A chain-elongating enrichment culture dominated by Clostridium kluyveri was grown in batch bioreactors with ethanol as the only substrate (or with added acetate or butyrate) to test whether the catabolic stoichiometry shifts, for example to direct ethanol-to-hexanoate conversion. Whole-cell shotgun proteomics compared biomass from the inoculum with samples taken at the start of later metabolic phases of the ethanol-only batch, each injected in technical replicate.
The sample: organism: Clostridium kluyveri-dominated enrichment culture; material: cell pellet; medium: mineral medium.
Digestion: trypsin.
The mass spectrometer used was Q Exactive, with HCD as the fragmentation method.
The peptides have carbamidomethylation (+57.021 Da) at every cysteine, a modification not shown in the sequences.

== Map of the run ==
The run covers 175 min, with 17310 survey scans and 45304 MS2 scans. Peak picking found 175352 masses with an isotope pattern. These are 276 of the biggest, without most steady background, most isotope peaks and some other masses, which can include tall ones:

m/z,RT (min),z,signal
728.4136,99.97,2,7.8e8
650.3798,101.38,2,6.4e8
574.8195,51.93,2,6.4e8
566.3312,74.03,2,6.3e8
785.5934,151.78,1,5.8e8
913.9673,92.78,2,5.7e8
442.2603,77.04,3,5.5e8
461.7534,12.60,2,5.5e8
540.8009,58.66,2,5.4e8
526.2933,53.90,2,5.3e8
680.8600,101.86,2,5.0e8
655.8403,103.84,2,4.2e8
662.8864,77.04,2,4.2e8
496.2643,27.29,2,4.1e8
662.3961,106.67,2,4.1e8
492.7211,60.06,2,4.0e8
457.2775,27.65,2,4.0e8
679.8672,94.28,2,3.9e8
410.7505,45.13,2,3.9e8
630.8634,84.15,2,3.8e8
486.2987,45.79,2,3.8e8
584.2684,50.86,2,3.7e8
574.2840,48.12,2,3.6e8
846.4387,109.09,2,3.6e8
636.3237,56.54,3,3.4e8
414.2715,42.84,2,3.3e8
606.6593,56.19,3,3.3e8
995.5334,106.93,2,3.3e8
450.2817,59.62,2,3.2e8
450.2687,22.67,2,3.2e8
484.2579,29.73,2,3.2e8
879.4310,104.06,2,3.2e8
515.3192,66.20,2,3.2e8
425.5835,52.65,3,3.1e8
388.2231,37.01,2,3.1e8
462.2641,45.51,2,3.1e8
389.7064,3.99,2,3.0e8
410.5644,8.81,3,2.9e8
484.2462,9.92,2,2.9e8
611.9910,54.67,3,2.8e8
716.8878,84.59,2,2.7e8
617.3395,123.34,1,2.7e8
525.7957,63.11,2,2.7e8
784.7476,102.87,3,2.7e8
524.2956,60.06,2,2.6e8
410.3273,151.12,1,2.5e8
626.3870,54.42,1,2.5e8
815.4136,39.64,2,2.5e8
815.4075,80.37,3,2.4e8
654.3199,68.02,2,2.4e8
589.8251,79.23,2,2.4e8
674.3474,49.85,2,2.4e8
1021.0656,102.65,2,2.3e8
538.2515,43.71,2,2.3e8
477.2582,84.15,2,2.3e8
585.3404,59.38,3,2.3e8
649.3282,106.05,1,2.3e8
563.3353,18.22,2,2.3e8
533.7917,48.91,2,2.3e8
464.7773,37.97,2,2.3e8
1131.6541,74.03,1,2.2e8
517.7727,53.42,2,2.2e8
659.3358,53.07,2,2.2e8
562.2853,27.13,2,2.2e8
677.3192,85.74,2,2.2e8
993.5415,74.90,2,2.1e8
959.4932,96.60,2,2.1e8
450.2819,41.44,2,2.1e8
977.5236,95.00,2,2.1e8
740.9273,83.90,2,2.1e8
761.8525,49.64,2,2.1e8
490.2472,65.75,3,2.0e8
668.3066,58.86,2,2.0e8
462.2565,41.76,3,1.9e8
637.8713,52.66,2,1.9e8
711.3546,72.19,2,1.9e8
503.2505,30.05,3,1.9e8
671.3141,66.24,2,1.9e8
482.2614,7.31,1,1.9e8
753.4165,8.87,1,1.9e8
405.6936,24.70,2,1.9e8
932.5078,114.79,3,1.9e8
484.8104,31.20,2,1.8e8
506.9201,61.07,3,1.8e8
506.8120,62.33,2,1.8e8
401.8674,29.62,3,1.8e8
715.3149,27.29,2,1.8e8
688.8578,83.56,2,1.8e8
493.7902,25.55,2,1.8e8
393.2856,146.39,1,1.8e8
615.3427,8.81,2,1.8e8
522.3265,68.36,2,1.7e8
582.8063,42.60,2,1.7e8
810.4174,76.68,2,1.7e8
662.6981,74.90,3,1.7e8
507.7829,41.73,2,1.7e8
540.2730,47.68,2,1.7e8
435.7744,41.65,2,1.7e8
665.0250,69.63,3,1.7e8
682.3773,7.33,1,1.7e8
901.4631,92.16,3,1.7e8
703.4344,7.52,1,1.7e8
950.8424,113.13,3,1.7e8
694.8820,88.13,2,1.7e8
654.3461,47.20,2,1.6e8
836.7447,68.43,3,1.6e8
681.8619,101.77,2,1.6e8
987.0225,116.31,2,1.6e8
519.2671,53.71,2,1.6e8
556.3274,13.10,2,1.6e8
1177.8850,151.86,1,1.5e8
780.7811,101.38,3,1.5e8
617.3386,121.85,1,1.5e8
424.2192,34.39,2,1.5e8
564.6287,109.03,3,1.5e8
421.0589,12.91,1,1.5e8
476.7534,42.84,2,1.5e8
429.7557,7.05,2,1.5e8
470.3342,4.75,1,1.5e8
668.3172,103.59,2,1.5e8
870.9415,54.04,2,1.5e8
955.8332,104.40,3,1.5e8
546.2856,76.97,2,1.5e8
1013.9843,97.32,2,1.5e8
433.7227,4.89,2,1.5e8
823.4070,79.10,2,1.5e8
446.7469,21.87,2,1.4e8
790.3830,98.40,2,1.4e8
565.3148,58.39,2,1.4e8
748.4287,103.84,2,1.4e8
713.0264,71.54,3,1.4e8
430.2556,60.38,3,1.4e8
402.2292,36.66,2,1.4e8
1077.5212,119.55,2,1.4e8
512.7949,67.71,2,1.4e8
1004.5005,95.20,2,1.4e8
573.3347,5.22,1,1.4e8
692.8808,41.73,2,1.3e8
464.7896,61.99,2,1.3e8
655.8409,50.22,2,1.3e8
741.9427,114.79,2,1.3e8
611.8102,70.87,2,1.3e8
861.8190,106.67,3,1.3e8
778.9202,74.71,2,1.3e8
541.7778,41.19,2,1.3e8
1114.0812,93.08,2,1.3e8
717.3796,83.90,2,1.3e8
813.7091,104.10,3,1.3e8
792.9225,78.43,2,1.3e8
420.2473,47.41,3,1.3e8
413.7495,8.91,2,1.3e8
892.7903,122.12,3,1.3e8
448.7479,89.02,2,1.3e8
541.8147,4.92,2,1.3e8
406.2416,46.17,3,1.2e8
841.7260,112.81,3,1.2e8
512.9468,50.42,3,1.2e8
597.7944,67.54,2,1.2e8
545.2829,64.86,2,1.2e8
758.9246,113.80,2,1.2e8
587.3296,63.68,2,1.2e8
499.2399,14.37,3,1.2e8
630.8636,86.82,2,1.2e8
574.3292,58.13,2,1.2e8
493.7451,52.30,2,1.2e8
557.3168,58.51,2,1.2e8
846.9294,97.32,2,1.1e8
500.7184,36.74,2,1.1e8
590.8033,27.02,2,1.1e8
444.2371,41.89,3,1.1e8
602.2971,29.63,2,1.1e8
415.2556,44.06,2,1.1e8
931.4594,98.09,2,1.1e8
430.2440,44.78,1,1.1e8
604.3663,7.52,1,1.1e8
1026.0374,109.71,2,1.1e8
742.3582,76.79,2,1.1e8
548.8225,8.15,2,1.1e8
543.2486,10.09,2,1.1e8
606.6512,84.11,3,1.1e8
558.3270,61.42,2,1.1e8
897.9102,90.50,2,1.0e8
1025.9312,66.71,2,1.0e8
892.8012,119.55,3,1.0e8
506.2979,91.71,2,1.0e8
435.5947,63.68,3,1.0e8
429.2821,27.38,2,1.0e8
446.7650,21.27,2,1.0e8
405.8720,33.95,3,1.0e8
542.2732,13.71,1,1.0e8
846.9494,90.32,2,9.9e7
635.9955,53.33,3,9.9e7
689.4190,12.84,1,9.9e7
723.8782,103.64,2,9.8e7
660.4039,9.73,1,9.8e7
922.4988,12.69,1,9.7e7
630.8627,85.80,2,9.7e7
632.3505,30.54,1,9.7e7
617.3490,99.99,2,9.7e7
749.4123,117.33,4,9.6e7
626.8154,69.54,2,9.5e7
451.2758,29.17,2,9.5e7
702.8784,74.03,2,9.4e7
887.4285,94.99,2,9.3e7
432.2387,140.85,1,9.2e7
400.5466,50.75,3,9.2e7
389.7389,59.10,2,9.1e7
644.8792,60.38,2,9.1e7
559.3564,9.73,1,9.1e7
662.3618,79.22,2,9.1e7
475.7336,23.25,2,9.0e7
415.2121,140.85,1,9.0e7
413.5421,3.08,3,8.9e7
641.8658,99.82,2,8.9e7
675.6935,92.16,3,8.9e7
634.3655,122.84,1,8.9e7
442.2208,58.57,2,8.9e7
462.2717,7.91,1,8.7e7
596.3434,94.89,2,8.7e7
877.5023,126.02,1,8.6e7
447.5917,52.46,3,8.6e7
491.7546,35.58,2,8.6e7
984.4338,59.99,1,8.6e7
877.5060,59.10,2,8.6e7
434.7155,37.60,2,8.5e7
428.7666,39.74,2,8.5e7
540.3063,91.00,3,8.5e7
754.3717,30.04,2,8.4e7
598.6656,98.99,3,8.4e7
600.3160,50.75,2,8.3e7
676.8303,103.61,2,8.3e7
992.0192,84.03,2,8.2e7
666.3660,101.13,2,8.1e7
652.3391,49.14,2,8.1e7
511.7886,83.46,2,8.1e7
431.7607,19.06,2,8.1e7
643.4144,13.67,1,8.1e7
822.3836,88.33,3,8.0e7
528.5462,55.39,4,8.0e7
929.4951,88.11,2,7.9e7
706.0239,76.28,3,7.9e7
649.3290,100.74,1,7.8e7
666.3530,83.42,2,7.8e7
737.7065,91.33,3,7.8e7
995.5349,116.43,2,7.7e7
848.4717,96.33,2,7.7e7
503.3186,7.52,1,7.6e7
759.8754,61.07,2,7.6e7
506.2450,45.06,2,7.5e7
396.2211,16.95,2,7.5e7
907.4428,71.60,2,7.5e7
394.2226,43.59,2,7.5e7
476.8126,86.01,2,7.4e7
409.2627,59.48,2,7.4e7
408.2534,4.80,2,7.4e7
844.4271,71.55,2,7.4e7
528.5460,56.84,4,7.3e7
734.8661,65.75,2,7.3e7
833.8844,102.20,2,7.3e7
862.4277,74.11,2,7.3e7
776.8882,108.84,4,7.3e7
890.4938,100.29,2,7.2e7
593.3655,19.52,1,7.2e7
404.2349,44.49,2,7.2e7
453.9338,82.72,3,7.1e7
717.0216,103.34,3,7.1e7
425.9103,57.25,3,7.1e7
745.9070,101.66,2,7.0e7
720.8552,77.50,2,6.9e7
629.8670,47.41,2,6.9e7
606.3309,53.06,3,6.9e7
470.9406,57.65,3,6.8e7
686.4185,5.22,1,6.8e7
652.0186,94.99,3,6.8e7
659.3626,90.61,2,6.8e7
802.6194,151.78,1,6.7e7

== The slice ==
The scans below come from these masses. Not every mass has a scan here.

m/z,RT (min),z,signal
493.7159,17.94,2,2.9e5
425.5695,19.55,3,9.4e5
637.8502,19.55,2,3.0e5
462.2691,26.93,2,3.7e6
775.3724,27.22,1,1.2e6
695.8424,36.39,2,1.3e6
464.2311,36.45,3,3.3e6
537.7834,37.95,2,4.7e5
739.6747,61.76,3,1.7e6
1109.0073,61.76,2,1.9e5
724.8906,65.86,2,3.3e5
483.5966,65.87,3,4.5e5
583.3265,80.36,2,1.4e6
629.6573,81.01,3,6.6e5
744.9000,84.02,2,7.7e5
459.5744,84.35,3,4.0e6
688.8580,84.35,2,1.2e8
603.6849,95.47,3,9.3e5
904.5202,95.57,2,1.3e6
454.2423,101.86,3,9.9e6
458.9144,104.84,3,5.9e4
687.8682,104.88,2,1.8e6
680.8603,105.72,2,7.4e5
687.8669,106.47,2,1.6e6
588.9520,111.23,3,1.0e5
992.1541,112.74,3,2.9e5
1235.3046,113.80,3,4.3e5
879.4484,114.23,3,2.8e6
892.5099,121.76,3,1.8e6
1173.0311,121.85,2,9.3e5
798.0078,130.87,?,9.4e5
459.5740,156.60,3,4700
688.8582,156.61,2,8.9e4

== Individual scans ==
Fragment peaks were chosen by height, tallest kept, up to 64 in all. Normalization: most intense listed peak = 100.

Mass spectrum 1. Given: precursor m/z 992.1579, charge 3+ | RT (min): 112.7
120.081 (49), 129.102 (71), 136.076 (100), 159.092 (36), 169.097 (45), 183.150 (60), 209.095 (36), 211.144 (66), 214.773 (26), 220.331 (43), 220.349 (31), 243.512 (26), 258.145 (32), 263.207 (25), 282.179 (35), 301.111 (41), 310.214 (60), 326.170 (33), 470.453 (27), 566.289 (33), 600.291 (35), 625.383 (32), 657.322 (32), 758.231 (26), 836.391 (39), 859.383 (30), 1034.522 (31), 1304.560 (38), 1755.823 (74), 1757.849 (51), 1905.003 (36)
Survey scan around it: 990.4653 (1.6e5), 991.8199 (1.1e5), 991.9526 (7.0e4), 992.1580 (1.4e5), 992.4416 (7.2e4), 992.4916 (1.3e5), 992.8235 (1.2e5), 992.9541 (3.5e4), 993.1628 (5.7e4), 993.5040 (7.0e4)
Peak identities:
ion	m/z
F immonium	120.081
y1-H2O	129.102
b3	258.145
int PAI	282.179
int PIV	310.214
y5	600.291
y6	657.322
b10	859.383
y12	1304.560
y17	1755.823
Possible peptides: {"TGVSMAGGTPIVFPAIAVCDGIAMGHQGMK selected as M+1": "60%", "another sequence or form": "40%"}

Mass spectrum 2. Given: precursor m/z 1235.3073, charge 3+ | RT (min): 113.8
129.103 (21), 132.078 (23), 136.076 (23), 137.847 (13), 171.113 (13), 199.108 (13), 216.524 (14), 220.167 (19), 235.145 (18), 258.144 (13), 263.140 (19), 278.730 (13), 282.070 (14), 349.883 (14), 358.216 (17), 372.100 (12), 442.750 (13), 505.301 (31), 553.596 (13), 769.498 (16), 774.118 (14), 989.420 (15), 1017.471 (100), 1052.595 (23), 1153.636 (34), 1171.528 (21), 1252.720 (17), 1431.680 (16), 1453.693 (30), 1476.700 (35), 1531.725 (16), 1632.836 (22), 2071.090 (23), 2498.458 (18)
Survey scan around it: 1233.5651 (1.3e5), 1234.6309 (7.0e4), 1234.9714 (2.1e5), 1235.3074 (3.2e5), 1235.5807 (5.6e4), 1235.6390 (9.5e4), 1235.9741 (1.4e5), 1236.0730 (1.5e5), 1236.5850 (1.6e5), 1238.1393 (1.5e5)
Peak identities:
ion	m/z
y1-H2O	129.103
Y immonium	136.076
int TGV	258.144
y5	505.301
y10	1052.595
y11	1153.636
y12	1252.720
b16	1632.836
Possible peptides: {"NQGDASGYAKPLFIAVPTTSGTGSEVTSFSIITTGVK selected as M+2": "60%", "another sequence or form": "40%"}

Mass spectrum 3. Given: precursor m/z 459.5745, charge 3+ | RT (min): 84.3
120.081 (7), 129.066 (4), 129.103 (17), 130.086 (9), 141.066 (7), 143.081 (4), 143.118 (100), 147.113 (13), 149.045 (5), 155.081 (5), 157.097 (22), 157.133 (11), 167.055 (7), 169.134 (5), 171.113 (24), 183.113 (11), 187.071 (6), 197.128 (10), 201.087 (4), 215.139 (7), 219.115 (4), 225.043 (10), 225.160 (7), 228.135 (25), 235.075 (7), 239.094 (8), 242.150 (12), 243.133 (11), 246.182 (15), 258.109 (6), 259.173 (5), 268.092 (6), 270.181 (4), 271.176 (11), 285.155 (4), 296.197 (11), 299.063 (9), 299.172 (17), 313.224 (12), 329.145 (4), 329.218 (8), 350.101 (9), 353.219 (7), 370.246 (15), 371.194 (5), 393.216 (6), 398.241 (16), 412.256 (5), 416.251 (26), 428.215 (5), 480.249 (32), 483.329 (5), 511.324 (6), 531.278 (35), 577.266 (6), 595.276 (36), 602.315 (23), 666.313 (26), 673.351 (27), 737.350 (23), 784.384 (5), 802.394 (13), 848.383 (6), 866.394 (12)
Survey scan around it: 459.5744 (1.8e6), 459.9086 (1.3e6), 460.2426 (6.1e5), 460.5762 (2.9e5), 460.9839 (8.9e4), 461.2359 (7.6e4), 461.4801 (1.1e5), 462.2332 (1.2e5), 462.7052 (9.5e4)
Peak identities:
ion	m/z
int GA	129.066
y1-H2O	129.103
y1-NH3	130.086
int AA	143.081
a2	143.118
y1	147.113
int VG	157.097
b2	171.113
int AD	187.071
int EA	201.087
int IE-CO	215.139
int VGA	228.135
int SM(+15.99)	235.075
int GAI	242.150
int IE	243.133
y2	246.182
int AAD	258.109
b3	270.181
y3-CH4SO	329.218
int DSM(+15.99)	350.101
a5	370.246
int GAIE	371.194
y3	393.216
b5	398.241
y4-CH4SO	416.251
y4	480.249
a6	483.329
b6	511.324
y5-CH4SO	531.278
y5-H2O	577.266
y5	595.276
y6-CH4SO	602.315
y6	666.313
y7-CH4SO	673.351
y7	737.350
y8-CH4SO	802.394
y8-H2O	848.383
y8	866.394
Possible peptides: {"GLVGAIEAADSM(+15.99)VK": "99%"}

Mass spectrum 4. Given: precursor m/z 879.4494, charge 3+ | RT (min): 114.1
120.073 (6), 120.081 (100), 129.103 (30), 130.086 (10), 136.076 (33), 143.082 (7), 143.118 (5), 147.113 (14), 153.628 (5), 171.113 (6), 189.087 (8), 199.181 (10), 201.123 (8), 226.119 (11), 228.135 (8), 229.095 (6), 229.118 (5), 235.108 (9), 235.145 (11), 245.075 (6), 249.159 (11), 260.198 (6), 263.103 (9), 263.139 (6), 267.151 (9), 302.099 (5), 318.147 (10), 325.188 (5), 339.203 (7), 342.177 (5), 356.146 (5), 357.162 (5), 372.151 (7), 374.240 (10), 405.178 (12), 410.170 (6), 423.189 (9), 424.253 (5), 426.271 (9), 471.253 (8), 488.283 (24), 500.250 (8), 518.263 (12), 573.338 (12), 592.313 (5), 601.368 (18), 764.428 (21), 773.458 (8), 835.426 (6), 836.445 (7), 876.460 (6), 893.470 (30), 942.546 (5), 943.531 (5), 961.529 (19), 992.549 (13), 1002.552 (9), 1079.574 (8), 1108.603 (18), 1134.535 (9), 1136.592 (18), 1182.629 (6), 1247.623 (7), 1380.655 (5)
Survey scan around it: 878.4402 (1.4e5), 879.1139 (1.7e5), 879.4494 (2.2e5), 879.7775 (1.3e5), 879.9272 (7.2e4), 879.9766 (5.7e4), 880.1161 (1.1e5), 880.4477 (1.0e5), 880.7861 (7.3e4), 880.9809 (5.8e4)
Peak identities:
ion	m/z
F immonium	120.081
y1-H2O	129.103
y1-NH3	130.086
Y immonium	136.076
y1	147.113
b2	189.087
int SI	201.123
int LN	228.135
int NN	229.095
int VE	229.118
int FS	235.108
int DE	245.075
y2	260.198
int FD	263.103
int DEG	302.099
b3-H2O	318.147
int LNN	342.177
y3	374.240
b4-H2O	405.178
int FFD	410.170
b4	423.189
int SIKP	426.271
y4-NH3	471.253
y4	488.283
b5-H2O	518.263
int PTVFF	592.313
y5	601.368
y6	764.428
y7	893.470
b9-H2O	943.531
b9	961.529
y8	992.549
y9	1079.574
b10	1108.603
y10	1136.592
y11-H2O	1247.623
y12	1380.655
Possible peptides: {"STFSIKPTVFFDEGSVEYLNNLK selected as M+1": "99%"}

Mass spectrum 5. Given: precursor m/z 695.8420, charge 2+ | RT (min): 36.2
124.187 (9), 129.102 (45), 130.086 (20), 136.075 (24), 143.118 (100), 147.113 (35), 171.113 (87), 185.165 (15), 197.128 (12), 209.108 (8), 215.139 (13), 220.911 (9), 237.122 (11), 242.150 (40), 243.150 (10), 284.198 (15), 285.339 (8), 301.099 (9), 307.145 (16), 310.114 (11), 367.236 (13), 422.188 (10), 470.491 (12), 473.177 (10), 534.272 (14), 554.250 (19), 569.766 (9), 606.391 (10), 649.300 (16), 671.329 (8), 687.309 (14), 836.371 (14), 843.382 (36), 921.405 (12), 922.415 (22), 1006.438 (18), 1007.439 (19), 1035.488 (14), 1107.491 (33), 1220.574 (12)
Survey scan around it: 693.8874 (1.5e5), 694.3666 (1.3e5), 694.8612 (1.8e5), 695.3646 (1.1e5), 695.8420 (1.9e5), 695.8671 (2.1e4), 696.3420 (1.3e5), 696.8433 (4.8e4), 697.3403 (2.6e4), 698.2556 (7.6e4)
Peak identities:
ion	m/z
y1-H2O	129.102
y1-NH3	130.086
Y immonium	136.075
a2	143.118
y1	147.113
b2	171.113
int IT-H2O	197.128
int IT	215.139
b3	284.198
y2	307.145
int GHD	310.114
b4-H2O	367.236
int YGHD	473.177
y4	534.272
y9(2+)	554.250
y5	649.300
y7	843.382
y8	1006.438
y8+i	1007.439
y9	1107.491
y10	1220.574
Possible peptides: {"AVITYGHDLNCK": "99%"}

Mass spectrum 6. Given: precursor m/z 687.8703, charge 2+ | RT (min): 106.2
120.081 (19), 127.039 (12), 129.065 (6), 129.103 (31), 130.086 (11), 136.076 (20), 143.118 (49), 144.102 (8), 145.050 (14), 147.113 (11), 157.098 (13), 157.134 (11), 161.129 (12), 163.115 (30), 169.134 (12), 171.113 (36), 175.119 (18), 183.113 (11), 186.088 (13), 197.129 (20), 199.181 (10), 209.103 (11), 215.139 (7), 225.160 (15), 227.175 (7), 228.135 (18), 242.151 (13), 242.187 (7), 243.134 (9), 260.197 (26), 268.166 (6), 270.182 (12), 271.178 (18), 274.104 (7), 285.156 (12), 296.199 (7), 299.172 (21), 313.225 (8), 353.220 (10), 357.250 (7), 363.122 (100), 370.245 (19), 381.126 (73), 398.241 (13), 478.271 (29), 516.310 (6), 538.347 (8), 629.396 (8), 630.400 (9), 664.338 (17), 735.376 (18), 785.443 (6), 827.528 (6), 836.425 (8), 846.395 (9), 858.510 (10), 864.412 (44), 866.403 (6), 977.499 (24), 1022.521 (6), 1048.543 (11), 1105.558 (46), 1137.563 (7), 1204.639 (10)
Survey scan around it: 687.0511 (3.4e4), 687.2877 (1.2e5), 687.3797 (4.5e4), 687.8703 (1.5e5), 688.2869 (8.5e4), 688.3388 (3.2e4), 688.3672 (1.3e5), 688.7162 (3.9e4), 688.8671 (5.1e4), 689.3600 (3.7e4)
Peak identities: no ion series assigned
Possible peptides: unknown

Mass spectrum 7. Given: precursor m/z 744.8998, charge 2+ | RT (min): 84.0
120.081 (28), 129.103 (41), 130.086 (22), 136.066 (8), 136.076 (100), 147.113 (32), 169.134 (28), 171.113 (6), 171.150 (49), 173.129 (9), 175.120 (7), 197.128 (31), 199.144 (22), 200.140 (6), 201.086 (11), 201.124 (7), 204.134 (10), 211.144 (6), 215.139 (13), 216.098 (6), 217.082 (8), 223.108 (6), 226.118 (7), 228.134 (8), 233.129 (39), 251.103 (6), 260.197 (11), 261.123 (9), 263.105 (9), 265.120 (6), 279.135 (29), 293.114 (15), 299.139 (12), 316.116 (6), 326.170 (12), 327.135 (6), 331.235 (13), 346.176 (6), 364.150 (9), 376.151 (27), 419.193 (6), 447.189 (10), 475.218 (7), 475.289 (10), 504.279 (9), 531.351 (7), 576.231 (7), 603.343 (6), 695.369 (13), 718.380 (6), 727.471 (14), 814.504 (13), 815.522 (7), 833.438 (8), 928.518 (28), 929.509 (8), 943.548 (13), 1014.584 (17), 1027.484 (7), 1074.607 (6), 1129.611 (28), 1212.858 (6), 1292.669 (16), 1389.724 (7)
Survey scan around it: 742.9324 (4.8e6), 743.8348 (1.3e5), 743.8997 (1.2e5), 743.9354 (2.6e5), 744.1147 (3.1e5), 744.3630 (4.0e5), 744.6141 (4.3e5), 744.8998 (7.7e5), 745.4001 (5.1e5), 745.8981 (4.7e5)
Peak identities:
ion	m/z
y1-H2O	129.103
y1-NH3	130.086
Y immonium	136.076
y1	147.113
a2	169.134
int SI-CO	173.129
b2	197.128
int AE	201.086
int SI	201.124
int ES	217.082
int PY-CO	233.129
y2	260.197
int PY	261.123
int DAE	316.116
y3	331.235
int PYD	376.151
int PYDA	447.189
b4	475.218
y5	531.351
int PYDAE	576.231
y13(2+)	695.369
y7	727.471
y8	814.504
y9	943.548
y10	1014.584
y11	1129.611
y12	1292.669
y13	1389.724
Possible peptides: {"VPYDAESPVSIALK": "99%"}

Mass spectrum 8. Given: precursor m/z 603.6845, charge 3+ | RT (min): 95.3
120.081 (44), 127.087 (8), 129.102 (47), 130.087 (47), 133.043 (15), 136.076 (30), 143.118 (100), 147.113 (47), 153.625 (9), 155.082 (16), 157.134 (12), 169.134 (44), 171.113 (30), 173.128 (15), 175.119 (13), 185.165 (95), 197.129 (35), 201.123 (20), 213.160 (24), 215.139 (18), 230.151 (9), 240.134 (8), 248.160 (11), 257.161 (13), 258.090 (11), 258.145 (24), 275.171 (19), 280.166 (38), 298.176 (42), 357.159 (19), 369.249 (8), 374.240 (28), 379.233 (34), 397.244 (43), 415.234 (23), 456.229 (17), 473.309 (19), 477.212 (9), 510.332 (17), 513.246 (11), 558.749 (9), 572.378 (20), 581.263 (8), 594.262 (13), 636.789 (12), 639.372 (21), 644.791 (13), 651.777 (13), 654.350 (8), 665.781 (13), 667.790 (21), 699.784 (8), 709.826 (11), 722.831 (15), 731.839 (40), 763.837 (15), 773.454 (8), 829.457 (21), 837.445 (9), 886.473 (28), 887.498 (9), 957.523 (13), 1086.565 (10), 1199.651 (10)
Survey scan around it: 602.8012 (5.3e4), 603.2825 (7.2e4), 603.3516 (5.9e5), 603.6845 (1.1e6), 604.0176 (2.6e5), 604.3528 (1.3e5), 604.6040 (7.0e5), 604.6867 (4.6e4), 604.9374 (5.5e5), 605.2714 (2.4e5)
Peak identities:
ion	m/z
y1-H2O	129.102
y1-NH3	130.087
C(cam) immonium	133.043
y1	147.113
a2	185.165
b2	213.160
y2-H2O	257.161
y2-NH3	258.145
y2	275.171
int PVT-H2O	280.166
int PVT	298.176
int PCV	357.159
y3	374.240
int PVTV	397.244
y7(2+)	415.234
int PCVV	456.229
y4	473.309
b5	510.332
y5	572.378
int PVTVIE	639.372
y7	829.457
y8	886.473
y9	957.523
y10	1086.565
y11	1199.651
Possible peptides: {"VIPVTVIEAGPCVVVQK selected as M+1": "99%"}

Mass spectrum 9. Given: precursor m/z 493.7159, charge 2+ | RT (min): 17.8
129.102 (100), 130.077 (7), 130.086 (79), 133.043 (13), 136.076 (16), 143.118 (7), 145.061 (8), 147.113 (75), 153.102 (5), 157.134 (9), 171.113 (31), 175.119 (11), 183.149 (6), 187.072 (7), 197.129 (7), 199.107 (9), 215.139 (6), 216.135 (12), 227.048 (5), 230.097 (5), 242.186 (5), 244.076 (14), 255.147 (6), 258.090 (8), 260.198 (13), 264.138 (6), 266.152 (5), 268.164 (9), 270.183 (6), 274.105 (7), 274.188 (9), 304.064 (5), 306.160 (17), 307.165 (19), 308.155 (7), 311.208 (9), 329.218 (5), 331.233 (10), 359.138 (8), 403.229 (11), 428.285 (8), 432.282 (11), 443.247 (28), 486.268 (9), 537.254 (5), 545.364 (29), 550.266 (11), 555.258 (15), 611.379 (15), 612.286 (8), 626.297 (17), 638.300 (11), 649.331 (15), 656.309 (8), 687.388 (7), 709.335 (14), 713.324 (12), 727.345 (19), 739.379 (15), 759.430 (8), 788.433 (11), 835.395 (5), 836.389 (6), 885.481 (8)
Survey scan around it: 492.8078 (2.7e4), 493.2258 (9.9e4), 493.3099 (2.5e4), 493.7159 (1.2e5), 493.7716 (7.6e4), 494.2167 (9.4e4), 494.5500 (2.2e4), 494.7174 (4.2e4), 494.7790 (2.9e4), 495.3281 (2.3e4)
Peak identities:
ion	m/z
Y immonium	136.076
b2	145.061
b3	274.105
y2	274.188
y3	403.229
y4-CH4SO	486.268
y4	550.266
y5-CH4SO	649.331
y5	713.324
y7-CH4SO	835.395
Possible peptides: {"SGEYM(+15.99)ERV": "80%", "another sequence or form": "20%"}

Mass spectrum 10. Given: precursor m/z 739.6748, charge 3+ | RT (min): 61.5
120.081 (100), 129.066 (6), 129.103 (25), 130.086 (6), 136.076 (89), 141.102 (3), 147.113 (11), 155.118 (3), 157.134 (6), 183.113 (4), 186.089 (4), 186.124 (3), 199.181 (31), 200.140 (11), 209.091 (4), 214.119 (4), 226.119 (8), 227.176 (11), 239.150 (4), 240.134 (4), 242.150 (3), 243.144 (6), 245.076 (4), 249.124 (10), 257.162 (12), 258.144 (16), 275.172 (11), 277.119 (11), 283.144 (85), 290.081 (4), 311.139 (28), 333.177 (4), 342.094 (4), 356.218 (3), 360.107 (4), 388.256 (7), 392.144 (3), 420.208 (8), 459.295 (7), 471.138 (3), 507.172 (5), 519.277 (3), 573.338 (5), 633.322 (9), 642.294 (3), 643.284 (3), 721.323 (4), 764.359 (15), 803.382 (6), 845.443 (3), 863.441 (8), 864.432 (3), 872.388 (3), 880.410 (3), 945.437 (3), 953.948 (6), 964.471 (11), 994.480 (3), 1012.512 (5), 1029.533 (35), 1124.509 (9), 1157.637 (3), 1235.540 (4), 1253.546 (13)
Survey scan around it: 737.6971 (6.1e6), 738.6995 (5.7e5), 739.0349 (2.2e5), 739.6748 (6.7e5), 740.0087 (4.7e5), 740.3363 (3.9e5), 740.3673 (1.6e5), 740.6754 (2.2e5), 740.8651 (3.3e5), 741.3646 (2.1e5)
Peak identities:
ion	m/z
F immonium	120.081
y1-H2O	129.103
y1-NH3	130.086
Y immonium	136.076
y1	147.113
int AN	186.089
int IQ	242.150
int NK	243.144
int ED	245.076
int FE-CO	249.124
y2-H2O	257.162
y2-NH3	258.144
y2	275.172
int FE	277.119
a2	283.144
b2	311.139
int EDD-H2O	342.094
int EDD	360.107
y3	388.256
int FED	392.144
y4	459.295
int FEDD	507.172
y5	573.338
y8	845.443
y16(2+)	880.410
y17-NH3(2+)	945.437
y17(2+)	953.948
y10-NH3	1012.512
y10	1029.533
y11	1157.637
Possible peptides: {"FYFEDDENKPSNSANAIQK": "99%"}

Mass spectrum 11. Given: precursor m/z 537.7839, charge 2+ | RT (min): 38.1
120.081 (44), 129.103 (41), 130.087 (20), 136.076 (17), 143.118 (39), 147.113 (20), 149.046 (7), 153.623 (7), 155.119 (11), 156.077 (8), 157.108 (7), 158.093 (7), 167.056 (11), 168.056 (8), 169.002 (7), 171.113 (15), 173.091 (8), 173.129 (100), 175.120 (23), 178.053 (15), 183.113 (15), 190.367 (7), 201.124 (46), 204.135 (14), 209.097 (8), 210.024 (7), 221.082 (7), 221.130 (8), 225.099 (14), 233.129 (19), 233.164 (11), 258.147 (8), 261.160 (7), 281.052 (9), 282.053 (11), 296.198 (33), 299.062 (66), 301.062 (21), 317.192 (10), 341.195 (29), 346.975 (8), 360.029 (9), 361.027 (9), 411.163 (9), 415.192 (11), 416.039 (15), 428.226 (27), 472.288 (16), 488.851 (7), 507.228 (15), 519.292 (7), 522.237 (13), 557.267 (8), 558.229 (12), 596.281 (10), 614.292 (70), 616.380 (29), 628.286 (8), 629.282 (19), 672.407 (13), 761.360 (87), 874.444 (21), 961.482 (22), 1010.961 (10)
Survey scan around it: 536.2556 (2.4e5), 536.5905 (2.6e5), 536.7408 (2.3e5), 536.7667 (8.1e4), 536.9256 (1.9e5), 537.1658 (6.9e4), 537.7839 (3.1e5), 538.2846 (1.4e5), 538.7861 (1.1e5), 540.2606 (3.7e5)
Peak identities:
ion	m/z
F immonium	120.081
y1-H2O	129.103
y1-NH3	130.087
y1	147.113
a2	173.129
b2-H2O	183.113
b2	201.124
y2	204.135
int SH	225.099
int IF-CO	233.164
int IF	261.160
b3-H2O	296.198
y3	341.195
int GESH	411.163
y4	428.226
y5	557.267
y6-H2O	596.281
y6	614.292
y7	761.360
y8	874.444
y9	961.482
Possible peptides: {"LSIFGESHGK": "99%"}

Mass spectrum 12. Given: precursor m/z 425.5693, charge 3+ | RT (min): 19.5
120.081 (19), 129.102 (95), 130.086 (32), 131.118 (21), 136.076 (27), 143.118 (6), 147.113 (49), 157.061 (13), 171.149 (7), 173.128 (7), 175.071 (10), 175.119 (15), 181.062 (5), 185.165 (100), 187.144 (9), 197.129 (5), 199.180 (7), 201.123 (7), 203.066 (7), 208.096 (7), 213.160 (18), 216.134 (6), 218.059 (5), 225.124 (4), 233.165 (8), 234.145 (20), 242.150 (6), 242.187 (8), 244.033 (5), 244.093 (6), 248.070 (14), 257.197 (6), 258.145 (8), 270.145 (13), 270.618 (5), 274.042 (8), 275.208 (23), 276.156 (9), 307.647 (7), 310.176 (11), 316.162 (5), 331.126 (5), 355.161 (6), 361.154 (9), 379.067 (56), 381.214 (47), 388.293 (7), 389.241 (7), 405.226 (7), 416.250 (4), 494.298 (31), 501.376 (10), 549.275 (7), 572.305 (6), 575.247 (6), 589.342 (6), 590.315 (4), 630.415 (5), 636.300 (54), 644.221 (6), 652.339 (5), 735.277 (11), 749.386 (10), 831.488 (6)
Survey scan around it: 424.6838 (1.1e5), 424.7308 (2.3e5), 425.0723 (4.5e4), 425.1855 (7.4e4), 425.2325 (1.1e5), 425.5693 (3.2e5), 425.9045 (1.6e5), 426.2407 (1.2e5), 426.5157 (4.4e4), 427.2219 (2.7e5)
Peak identities:
ion	m/z
y1-H2O	129.102
y1-NH3	130.086
y1	147.113
b2-NH3	225.124
b2	242.150
y2-H2O	257.197
y2	275.208
y3	388.293
y7(2+)	416.250
y4	501.376
y10-H2O(2+)	572.305
y5	630.415
y7	831.488
Possible peptides: {"IQSDSNELIKK": "99%"}

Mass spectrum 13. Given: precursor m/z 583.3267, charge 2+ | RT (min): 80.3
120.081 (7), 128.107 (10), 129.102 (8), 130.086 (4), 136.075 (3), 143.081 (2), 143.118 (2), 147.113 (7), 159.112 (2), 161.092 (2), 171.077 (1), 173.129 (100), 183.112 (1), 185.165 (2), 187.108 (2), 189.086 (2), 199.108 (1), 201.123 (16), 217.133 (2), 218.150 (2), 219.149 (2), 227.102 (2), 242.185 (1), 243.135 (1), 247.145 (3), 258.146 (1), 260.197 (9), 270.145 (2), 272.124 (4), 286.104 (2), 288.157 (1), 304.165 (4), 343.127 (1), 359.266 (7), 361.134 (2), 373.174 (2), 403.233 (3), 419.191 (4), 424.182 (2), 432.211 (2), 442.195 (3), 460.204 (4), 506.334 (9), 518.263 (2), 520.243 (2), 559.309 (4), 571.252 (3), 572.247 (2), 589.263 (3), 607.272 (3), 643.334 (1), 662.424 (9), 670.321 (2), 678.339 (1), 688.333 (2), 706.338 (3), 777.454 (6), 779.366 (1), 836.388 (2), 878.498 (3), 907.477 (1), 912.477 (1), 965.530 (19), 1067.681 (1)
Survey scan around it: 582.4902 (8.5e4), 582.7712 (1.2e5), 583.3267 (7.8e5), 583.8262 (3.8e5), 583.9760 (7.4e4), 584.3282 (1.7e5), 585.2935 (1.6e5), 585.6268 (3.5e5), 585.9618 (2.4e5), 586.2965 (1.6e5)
Peak identities:
ion	m/z
F immonium	120.081
y1-H2O	129.102
y1-NH3	130.086
y1	147.113
int ST-CO	161.092
int ST-H2O	171.077
a2	173.129
b2-H2O	183.112
int ST	189.086
b2	201.123
int VF-CO	219.149
y2-H2O	242.185
int VF	247.145
y2	260.197
b3-H2O	270.145
int DGV	272.124
b3	288.157
int GVF	304.165
y3	359.266
int STDG	361.134
int TDGV	373.174
int GVFV	403.233
int DGVF	419.191
y4	506.334
y6	662.424
y7	777.454
y8	878.498
y9	965.530
Possible peptides: {"SISTDGVFVLK": "99%"}

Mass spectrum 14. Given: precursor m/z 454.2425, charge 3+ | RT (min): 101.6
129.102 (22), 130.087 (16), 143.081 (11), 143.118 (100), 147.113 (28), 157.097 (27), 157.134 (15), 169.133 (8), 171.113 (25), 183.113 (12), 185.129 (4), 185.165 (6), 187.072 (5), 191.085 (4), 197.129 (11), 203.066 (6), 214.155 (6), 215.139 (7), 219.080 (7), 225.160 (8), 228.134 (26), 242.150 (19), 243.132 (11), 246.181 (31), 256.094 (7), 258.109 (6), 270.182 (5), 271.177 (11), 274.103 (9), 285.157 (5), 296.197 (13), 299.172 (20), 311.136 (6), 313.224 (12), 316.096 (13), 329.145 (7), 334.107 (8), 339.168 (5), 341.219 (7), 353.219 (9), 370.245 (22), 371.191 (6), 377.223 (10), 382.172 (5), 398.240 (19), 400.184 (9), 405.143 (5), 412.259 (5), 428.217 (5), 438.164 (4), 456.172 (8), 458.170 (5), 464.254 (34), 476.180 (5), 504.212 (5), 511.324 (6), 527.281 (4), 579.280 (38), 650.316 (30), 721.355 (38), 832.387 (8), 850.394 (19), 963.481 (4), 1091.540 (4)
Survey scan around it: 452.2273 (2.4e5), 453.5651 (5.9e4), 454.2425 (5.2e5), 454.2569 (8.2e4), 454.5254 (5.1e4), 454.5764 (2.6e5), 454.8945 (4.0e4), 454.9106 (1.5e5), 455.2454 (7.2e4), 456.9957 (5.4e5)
Against scan 3, the neutral mass is about 16.00 Da lighter. Shared peaks include scan 3's b2, b3, b5, b6, y1 and y2. Shifted by that mass: that scan's y3 to 377.223, y4 to 464.254, y5 to 579.280, y6 to 650.316, y7 to 721.355.
Peak identities:
ion	m/z
y1-H2O	129.102
y1-NH3	130.087
int AA	143.081
a2	143.118
y1	147.113
int VG	157.097
int AI-CO	157.134
b2	171.113
int AI	185.129
int AD	187.072
int SM-CO	191.085
int DS	203.066
int IE-CO	215.139
int SM	219.080
int VGA	228.134
int GAI	242.150
int IE	243.132
y2	246.181
int ADS-H2O	256.094
int AAD	258.109
b3	270.182
int ADS	274.103
int DSM-H2O	316.096
int DSM	334.107
int LVGA	341.219
a5	370.245
int GAIE	371.191
y3	377.223
b5	398.240
int ADSM	405.143
y4	464.254
b6	511.324
y5	579.280
y6	650.316
y7	721.355
y8-H2O	832.387
y8	850.394
y9	963.481
y11	1091.540
Possible peptides: {"GLVGAIEAADSMVK": "99%"}

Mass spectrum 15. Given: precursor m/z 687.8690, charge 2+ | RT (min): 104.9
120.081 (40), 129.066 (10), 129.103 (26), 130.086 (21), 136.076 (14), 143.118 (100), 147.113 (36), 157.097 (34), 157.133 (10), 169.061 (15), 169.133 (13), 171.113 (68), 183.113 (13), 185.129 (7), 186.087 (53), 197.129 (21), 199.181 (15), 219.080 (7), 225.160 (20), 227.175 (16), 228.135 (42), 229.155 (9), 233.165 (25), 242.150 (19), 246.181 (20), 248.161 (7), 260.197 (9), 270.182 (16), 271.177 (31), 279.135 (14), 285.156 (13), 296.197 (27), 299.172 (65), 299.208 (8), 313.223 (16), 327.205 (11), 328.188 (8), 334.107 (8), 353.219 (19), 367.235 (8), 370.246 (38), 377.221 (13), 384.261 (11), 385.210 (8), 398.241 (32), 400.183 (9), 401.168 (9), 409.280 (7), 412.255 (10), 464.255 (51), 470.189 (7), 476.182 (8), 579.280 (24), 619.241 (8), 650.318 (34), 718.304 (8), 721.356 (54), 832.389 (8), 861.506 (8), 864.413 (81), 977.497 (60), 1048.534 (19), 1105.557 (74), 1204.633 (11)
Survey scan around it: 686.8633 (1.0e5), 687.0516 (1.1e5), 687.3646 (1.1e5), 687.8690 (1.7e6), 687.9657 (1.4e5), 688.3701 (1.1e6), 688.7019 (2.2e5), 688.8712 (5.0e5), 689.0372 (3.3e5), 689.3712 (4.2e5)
Against scan 14, the neutral mass is about 14.02 Da heavier. The peaks in common include that scan's b5, y1, y2, y3, y4, y5, y6 and y7. Moved by the same mass: that scan's y8 to 864.413, y9 to 977.497, y11 to 1105.557.
Peak identities:
ion	m/z
int GA	129.066
y1-H2O	129.103
y1-NH3	130.086
a2	143.118
y1	147.113
int VG	157.097
int AI-CO	157.133
b2	171.113
int AI	185.129
int SM	219.080
int VGA	228.135
y2-NH3	229.155
int GAI	242.150
y2	246.181
b3	270.182
a4	299.208
b4	327.205
int AIE(+14.02)	328.188
int DSM	334.107
a5	370.246
y3	377.221
int GAIE(+14.02)	385.210
b5	398.241
int E(+14.02)AAD	401.168
y4	464.255
y5	579.280
y6	650.318
y7	721.356
y8	864.413
y9	977.497
y10	1048.534
y11	1105.557
y12	1204.633
Possible peptides: {"GLVGAIE(+14.02)AADSMVK": "90%"}

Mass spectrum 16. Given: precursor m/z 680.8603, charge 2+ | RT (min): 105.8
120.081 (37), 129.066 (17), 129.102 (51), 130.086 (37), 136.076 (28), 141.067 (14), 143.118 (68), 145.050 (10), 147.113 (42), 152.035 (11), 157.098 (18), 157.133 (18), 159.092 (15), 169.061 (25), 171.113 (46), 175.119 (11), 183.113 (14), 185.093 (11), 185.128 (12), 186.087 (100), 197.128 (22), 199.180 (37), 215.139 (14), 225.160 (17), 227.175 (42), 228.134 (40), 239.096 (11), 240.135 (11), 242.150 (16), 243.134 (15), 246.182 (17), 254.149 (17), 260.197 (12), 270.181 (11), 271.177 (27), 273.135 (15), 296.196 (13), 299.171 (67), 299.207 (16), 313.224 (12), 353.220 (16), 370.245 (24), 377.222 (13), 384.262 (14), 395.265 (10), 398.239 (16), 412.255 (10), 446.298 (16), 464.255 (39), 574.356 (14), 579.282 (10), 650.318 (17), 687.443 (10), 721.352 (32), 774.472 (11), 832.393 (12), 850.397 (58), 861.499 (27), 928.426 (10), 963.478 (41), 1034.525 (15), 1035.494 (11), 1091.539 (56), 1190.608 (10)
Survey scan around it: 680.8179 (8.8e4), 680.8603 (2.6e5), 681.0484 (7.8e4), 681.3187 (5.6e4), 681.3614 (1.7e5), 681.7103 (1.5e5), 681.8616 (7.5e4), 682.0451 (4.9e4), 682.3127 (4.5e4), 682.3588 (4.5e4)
The same neutral mass as scan 14, at another charge, but 4 min later. Recurring here: scan 14's y3, y4, y5, y6, y7, y8, y9 and y11.
Peak identities:
ion	m/z
y1-H2O	129.102
y1-NH3	130.086
a2	143.118
y1	147.113
b2	171.113
int VGA	228.134
int GAI	242.150
y2	246.182
b3	270.181
a5	370.245
y3	377.222
b5	398.239
y4	464.255
y5	579.282
y6	650.318
y7	721.352
y8-H2O	832.393
y8	850.397
y9	963.478
y10	1034.525
y11	1091.539
y12	1190.608
Possible peptides: {"GLVGAIEAADSMVK": "99%"}

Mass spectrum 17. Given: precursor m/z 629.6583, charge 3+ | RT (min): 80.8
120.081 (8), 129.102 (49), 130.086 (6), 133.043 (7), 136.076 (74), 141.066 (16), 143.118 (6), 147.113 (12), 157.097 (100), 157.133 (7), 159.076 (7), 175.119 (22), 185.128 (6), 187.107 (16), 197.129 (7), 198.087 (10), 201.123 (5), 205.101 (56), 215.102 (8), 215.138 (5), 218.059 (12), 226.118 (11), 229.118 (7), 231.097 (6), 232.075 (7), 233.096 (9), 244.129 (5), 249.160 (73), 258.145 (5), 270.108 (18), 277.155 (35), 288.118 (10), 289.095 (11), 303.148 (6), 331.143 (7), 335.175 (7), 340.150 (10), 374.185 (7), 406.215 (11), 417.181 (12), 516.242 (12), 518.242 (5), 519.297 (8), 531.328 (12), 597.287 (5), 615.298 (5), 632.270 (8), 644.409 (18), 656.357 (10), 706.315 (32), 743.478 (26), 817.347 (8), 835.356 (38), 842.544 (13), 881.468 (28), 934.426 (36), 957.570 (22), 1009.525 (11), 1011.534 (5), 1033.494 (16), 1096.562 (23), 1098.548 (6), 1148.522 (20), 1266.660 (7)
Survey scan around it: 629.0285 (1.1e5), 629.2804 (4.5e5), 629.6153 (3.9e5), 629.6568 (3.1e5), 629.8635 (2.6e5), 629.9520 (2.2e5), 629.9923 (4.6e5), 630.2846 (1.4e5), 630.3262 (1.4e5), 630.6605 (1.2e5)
Peak identities:
ion	m/z
y1-H2O	129.102
y1-NH3	130.086
C(cam) immonium	133.043
Y immonium	136.076
y1	147.113
int GAP	226.118
a2	249.160
int GIS	258.145
b2	277.155
int ACG	289.095
int CGI	331.143
y3	335.175
y4	406.215
y5	519.297
y6	656.357
y8	881.468
y10	1009.525
y11	1096.562
y13	1266.660
Possible peptides: {"LYIACGISGAPQHLAGMK": "99%"}

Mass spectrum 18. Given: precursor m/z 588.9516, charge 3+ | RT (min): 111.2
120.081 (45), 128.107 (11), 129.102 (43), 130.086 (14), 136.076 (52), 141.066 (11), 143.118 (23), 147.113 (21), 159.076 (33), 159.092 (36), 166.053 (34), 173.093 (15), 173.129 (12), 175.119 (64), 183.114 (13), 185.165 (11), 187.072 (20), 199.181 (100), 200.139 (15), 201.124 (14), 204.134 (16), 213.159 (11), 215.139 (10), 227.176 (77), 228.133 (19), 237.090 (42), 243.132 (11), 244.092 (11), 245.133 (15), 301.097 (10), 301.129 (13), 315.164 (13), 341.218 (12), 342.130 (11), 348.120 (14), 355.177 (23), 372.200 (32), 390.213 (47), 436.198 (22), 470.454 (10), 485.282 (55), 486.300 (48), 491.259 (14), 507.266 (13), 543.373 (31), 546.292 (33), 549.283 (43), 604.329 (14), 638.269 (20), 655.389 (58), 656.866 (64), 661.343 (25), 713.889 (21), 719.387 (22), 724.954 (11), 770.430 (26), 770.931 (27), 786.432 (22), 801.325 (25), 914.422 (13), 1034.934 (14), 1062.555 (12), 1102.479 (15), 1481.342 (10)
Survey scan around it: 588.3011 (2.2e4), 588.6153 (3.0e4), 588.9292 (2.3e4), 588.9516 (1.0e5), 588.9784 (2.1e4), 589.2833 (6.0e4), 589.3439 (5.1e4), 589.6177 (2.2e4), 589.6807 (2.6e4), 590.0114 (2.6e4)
Peak identities: no ion series assigned
Possible peptides: no reliable match

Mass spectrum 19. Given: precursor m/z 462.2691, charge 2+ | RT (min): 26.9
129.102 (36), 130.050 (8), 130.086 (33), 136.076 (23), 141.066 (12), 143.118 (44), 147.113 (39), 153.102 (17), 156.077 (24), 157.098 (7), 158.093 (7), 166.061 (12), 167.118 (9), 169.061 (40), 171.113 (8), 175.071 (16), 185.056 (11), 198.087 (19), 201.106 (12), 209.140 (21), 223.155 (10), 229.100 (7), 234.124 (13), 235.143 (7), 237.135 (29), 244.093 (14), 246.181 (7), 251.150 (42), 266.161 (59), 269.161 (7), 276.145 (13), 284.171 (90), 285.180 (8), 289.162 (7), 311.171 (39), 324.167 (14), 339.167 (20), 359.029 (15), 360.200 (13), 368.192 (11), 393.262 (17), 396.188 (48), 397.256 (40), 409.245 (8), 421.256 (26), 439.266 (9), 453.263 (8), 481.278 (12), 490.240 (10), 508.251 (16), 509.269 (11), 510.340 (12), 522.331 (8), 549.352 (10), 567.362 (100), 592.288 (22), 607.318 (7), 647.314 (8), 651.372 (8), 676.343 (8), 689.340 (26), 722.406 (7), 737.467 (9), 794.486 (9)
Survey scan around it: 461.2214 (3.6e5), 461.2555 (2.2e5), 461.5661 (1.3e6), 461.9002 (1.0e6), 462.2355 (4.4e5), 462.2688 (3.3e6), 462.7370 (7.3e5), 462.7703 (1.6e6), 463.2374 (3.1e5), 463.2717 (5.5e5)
Peak identities:
ion	m/z
y1-H2O	129.102
y1-NH3	130.086
y1	147.113
b2-H2O	169.061
b3	244.093
y2-H2O	266.161
y2	284.171
b4-H2O	339.167
b5-H2O	396.188
y3	397.256
int GIIH	421.256
precursor-H2O(2+)	453.263
b6-H2O	509.269
y4	510.340
y5	567.362
y7	737.467
y8	794.486
Possible peptides: {"EGGLGIIHK": "99%"}
Further peaks fit a co-eluting peptide: HVSPSVSPMTAGGR, charge 3, m/z 461.57; its peaks: b2 237.135, y3 289.162, b3 324.167, y4 360.200, b5 508.251, y6 592.288, b6 607.318, y7 689.340

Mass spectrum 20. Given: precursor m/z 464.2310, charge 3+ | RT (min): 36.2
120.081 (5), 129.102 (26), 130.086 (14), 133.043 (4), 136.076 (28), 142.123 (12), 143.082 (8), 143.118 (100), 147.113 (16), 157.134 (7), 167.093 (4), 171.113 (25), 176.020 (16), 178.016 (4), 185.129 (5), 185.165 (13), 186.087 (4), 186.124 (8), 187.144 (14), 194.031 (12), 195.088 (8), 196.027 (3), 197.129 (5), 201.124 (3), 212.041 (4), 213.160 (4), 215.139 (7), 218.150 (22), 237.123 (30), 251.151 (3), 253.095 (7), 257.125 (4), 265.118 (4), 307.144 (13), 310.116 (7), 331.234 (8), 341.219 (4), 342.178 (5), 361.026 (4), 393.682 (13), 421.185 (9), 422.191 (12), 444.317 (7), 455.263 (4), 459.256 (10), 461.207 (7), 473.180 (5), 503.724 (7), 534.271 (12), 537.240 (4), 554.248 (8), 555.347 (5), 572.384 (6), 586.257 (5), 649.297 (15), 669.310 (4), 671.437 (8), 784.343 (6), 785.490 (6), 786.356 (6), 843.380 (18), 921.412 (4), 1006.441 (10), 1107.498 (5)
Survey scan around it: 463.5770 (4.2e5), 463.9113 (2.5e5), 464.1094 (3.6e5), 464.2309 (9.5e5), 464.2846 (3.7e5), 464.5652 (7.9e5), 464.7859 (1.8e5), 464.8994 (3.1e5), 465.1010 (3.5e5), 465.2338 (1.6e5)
The same neutral mass as scan 5, at another charge and at about the same time. The peaks in common include scan 5's y1, y2, y4, y5, y7, y8, y9 and y9(2+).
Peak identities:
ion	m/z
y1-H2O	129.102
y1-NH3	130.086
C(cam) immonium	133.043
Y immonium	136.076
a2	143.118
y1	147.113
int GH-CO	167.093
b2	171.113
int VI-CO	185.165
int IT-CO	187.144
int GH	195.088
int IT-H2O	197.129
int VI	213.160
int IT	215.139
int TY-CO	237.123
int HD	253.095
int TY	265.118
y2	307.144
int GHD	310.116
y6(2+)	393.682
y3	421.185
y7(2+)	422.191
int YGHD	473.180
y8(2+)	503.724
y4	534.271
y9(2+)	554.248
y5	649.297
y6	786.356
y7	843.380
y8	1006.441
y9	1107.498
Possible peptides: {"AVITYGHDLNCK": "99%"}

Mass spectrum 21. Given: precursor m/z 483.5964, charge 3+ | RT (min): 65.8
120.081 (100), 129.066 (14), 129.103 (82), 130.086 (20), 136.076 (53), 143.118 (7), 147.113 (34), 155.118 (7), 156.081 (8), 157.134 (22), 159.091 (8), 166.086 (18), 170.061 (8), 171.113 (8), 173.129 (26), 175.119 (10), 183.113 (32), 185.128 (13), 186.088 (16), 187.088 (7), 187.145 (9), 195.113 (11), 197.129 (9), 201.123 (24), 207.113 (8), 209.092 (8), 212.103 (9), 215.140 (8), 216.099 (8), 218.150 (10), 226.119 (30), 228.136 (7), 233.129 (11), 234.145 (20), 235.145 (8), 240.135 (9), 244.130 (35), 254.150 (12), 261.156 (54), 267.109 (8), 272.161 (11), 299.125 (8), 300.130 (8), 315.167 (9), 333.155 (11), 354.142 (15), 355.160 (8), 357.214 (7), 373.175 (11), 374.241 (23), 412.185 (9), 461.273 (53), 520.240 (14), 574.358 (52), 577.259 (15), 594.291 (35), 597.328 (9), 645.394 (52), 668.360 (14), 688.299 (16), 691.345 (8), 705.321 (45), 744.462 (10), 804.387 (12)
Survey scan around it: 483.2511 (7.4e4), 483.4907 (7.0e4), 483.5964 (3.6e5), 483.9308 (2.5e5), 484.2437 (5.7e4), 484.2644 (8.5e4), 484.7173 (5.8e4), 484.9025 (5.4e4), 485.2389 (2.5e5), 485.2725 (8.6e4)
Peak identities:
ion	m/z
F immonium	120.081
y1-H2O	129.103
y1-NH3	130.086
int VA-CO	143.118
y1	147.113
int AL-CO	157.134
int VA	171.113
int LS-CO	173.129
int LS-H2O	183.113
int AL	185.128
int GQ	186.088
b3(2+)	187.088
int LS	201.123
b2-H2O	226.119
int QV	228.136
b2	244.130
int ALS-H2O	254.150
y2	261.156
int ALS	272.161
int SLN	315.167
int FGQ	333.155
b3-H2O	355.160
y3-NH3	357.214
b3	373.175
y3	374.241
y4	461.273
b4	520.240
y5	574.358
b5	577.259
y6	645.394
b6-NH3	688.299
b6	705.321
y7	744.462
b7	804.387
Possible peptides: {"KDEFGQVALSLNK": "99%"}

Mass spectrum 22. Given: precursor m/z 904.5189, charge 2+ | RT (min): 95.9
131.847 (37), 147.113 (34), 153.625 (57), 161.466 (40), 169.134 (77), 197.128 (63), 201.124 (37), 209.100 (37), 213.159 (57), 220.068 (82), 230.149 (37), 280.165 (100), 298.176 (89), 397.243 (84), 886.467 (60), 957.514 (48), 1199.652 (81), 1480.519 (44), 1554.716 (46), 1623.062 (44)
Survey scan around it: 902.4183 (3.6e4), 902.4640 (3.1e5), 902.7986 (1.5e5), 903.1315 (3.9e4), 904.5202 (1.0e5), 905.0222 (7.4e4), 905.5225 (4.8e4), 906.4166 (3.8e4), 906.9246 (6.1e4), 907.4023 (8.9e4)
Peak identities:
ion	m/z
y1	147.113
b2	213.159
int PVT-H2O	280.165
int PVT	298.176
int PVTV	397.243
y9	957.514
y11	1199.652
Possible peptides: {"VIPVTVIEAGPCVVVQK": "90%"}

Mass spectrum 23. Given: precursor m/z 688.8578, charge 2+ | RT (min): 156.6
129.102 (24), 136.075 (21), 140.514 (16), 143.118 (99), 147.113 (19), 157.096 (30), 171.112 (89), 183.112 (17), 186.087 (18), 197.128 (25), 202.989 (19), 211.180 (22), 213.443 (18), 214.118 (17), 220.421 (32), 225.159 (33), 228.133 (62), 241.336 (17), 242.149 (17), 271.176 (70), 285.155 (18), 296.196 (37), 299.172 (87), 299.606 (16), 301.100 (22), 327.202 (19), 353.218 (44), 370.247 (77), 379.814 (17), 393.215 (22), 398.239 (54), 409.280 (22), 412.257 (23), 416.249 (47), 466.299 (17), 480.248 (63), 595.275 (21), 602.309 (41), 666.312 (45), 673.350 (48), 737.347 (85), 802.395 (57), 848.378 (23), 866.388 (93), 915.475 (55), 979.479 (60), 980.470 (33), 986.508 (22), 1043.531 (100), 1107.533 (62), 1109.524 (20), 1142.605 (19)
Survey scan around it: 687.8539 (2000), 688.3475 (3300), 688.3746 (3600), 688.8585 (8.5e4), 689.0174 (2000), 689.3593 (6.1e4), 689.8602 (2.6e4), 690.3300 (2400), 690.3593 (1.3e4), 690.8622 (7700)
Same neutral mass as scan 3, in a different charge state, but 72 min later. Shared peaks include scan 3's b5, y1, y3, y4, y5, y6, y7 and y8.
Peak identities:
ion	m/z
y1-H2O	129.102
a2	143.118
y1	147.113
b2	171.112
int VGA	228.133
int GAI	242.149
b4	327.202
a5	370.247
y3	393.215
b5	398.239
y4-CH4SO	416.249
y4	480.248
y5	595.275
y6	666.312
y7-CH4SO	673.350
y7	737.347
y8-CH4SO	802.395
y8-H2O	848.378
y8	866.388
y9-CH4SO	915.475
y9	979.479
y10-CH4SO	986.508
y11-CH4SO	1043.531
y11	1107.533
y12-CH4SO	1142.605
Possible peptides: {"GLVGAIEAADSM(+15.99)VK": "99%"}

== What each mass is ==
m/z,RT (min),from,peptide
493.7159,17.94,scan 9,SGEYM(+15.99)ERV (uncertain)
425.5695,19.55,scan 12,IQSDSNELIKK
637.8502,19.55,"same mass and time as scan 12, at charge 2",IQSDSNELIKK
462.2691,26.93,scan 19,EGGLGIIHK
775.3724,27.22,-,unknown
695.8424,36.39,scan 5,AVITYGHDLNCK
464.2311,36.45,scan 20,AVITYGHDLNCK
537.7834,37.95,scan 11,LSIFGESHGK
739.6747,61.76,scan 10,FYFEDDENKPSNSANAIQK
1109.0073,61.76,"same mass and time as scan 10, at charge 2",FYFEDDENKPSNSANAIQK
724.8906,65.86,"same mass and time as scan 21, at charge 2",KDEFGQVALSLNK
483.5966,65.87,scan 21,KDEFGQVALSLNK
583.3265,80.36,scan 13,SISTDGVFVLK
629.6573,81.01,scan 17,LYIACGISGAPQHLAGMK
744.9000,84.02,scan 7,VPYDAESPVSIALK
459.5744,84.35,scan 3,GLVGAIEAADSM(+15.99)VK
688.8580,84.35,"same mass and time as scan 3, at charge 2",GLVGAIEAADSM(+15.99)VK
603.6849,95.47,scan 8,VIPVTVIEAGPCVVVQK selected as M+1
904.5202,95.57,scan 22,VIPVTVIEAGPCVVVQK
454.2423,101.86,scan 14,GLVGAIEAADSMVK
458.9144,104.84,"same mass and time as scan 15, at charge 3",GLVGAIE(+14.02)AADSMVK
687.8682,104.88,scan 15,GLVGAIE(+14.02)AADSMVK
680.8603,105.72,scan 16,GLVGAIEAADSMVK
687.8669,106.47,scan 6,unknown
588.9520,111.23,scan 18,unknown
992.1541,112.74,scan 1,TGVSMAGGTPIVFPAIAVCDGIAMGHQGMK selected as M+1 (uncertain)
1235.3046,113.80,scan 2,NQGDASGYAKPLFIAVPTTSGTGSEVTSFSIITTGVK selected as M+2 (uncertain)
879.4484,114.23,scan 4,STFSIKPTVFFDEGSVEYLNNLK selected as M+1
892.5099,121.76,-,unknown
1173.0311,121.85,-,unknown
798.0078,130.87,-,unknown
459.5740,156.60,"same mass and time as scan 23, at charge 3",GLVGAIEAADSM(+15.99)VK
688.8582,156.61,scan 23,GLVGAIEAADSM(+15.99)VK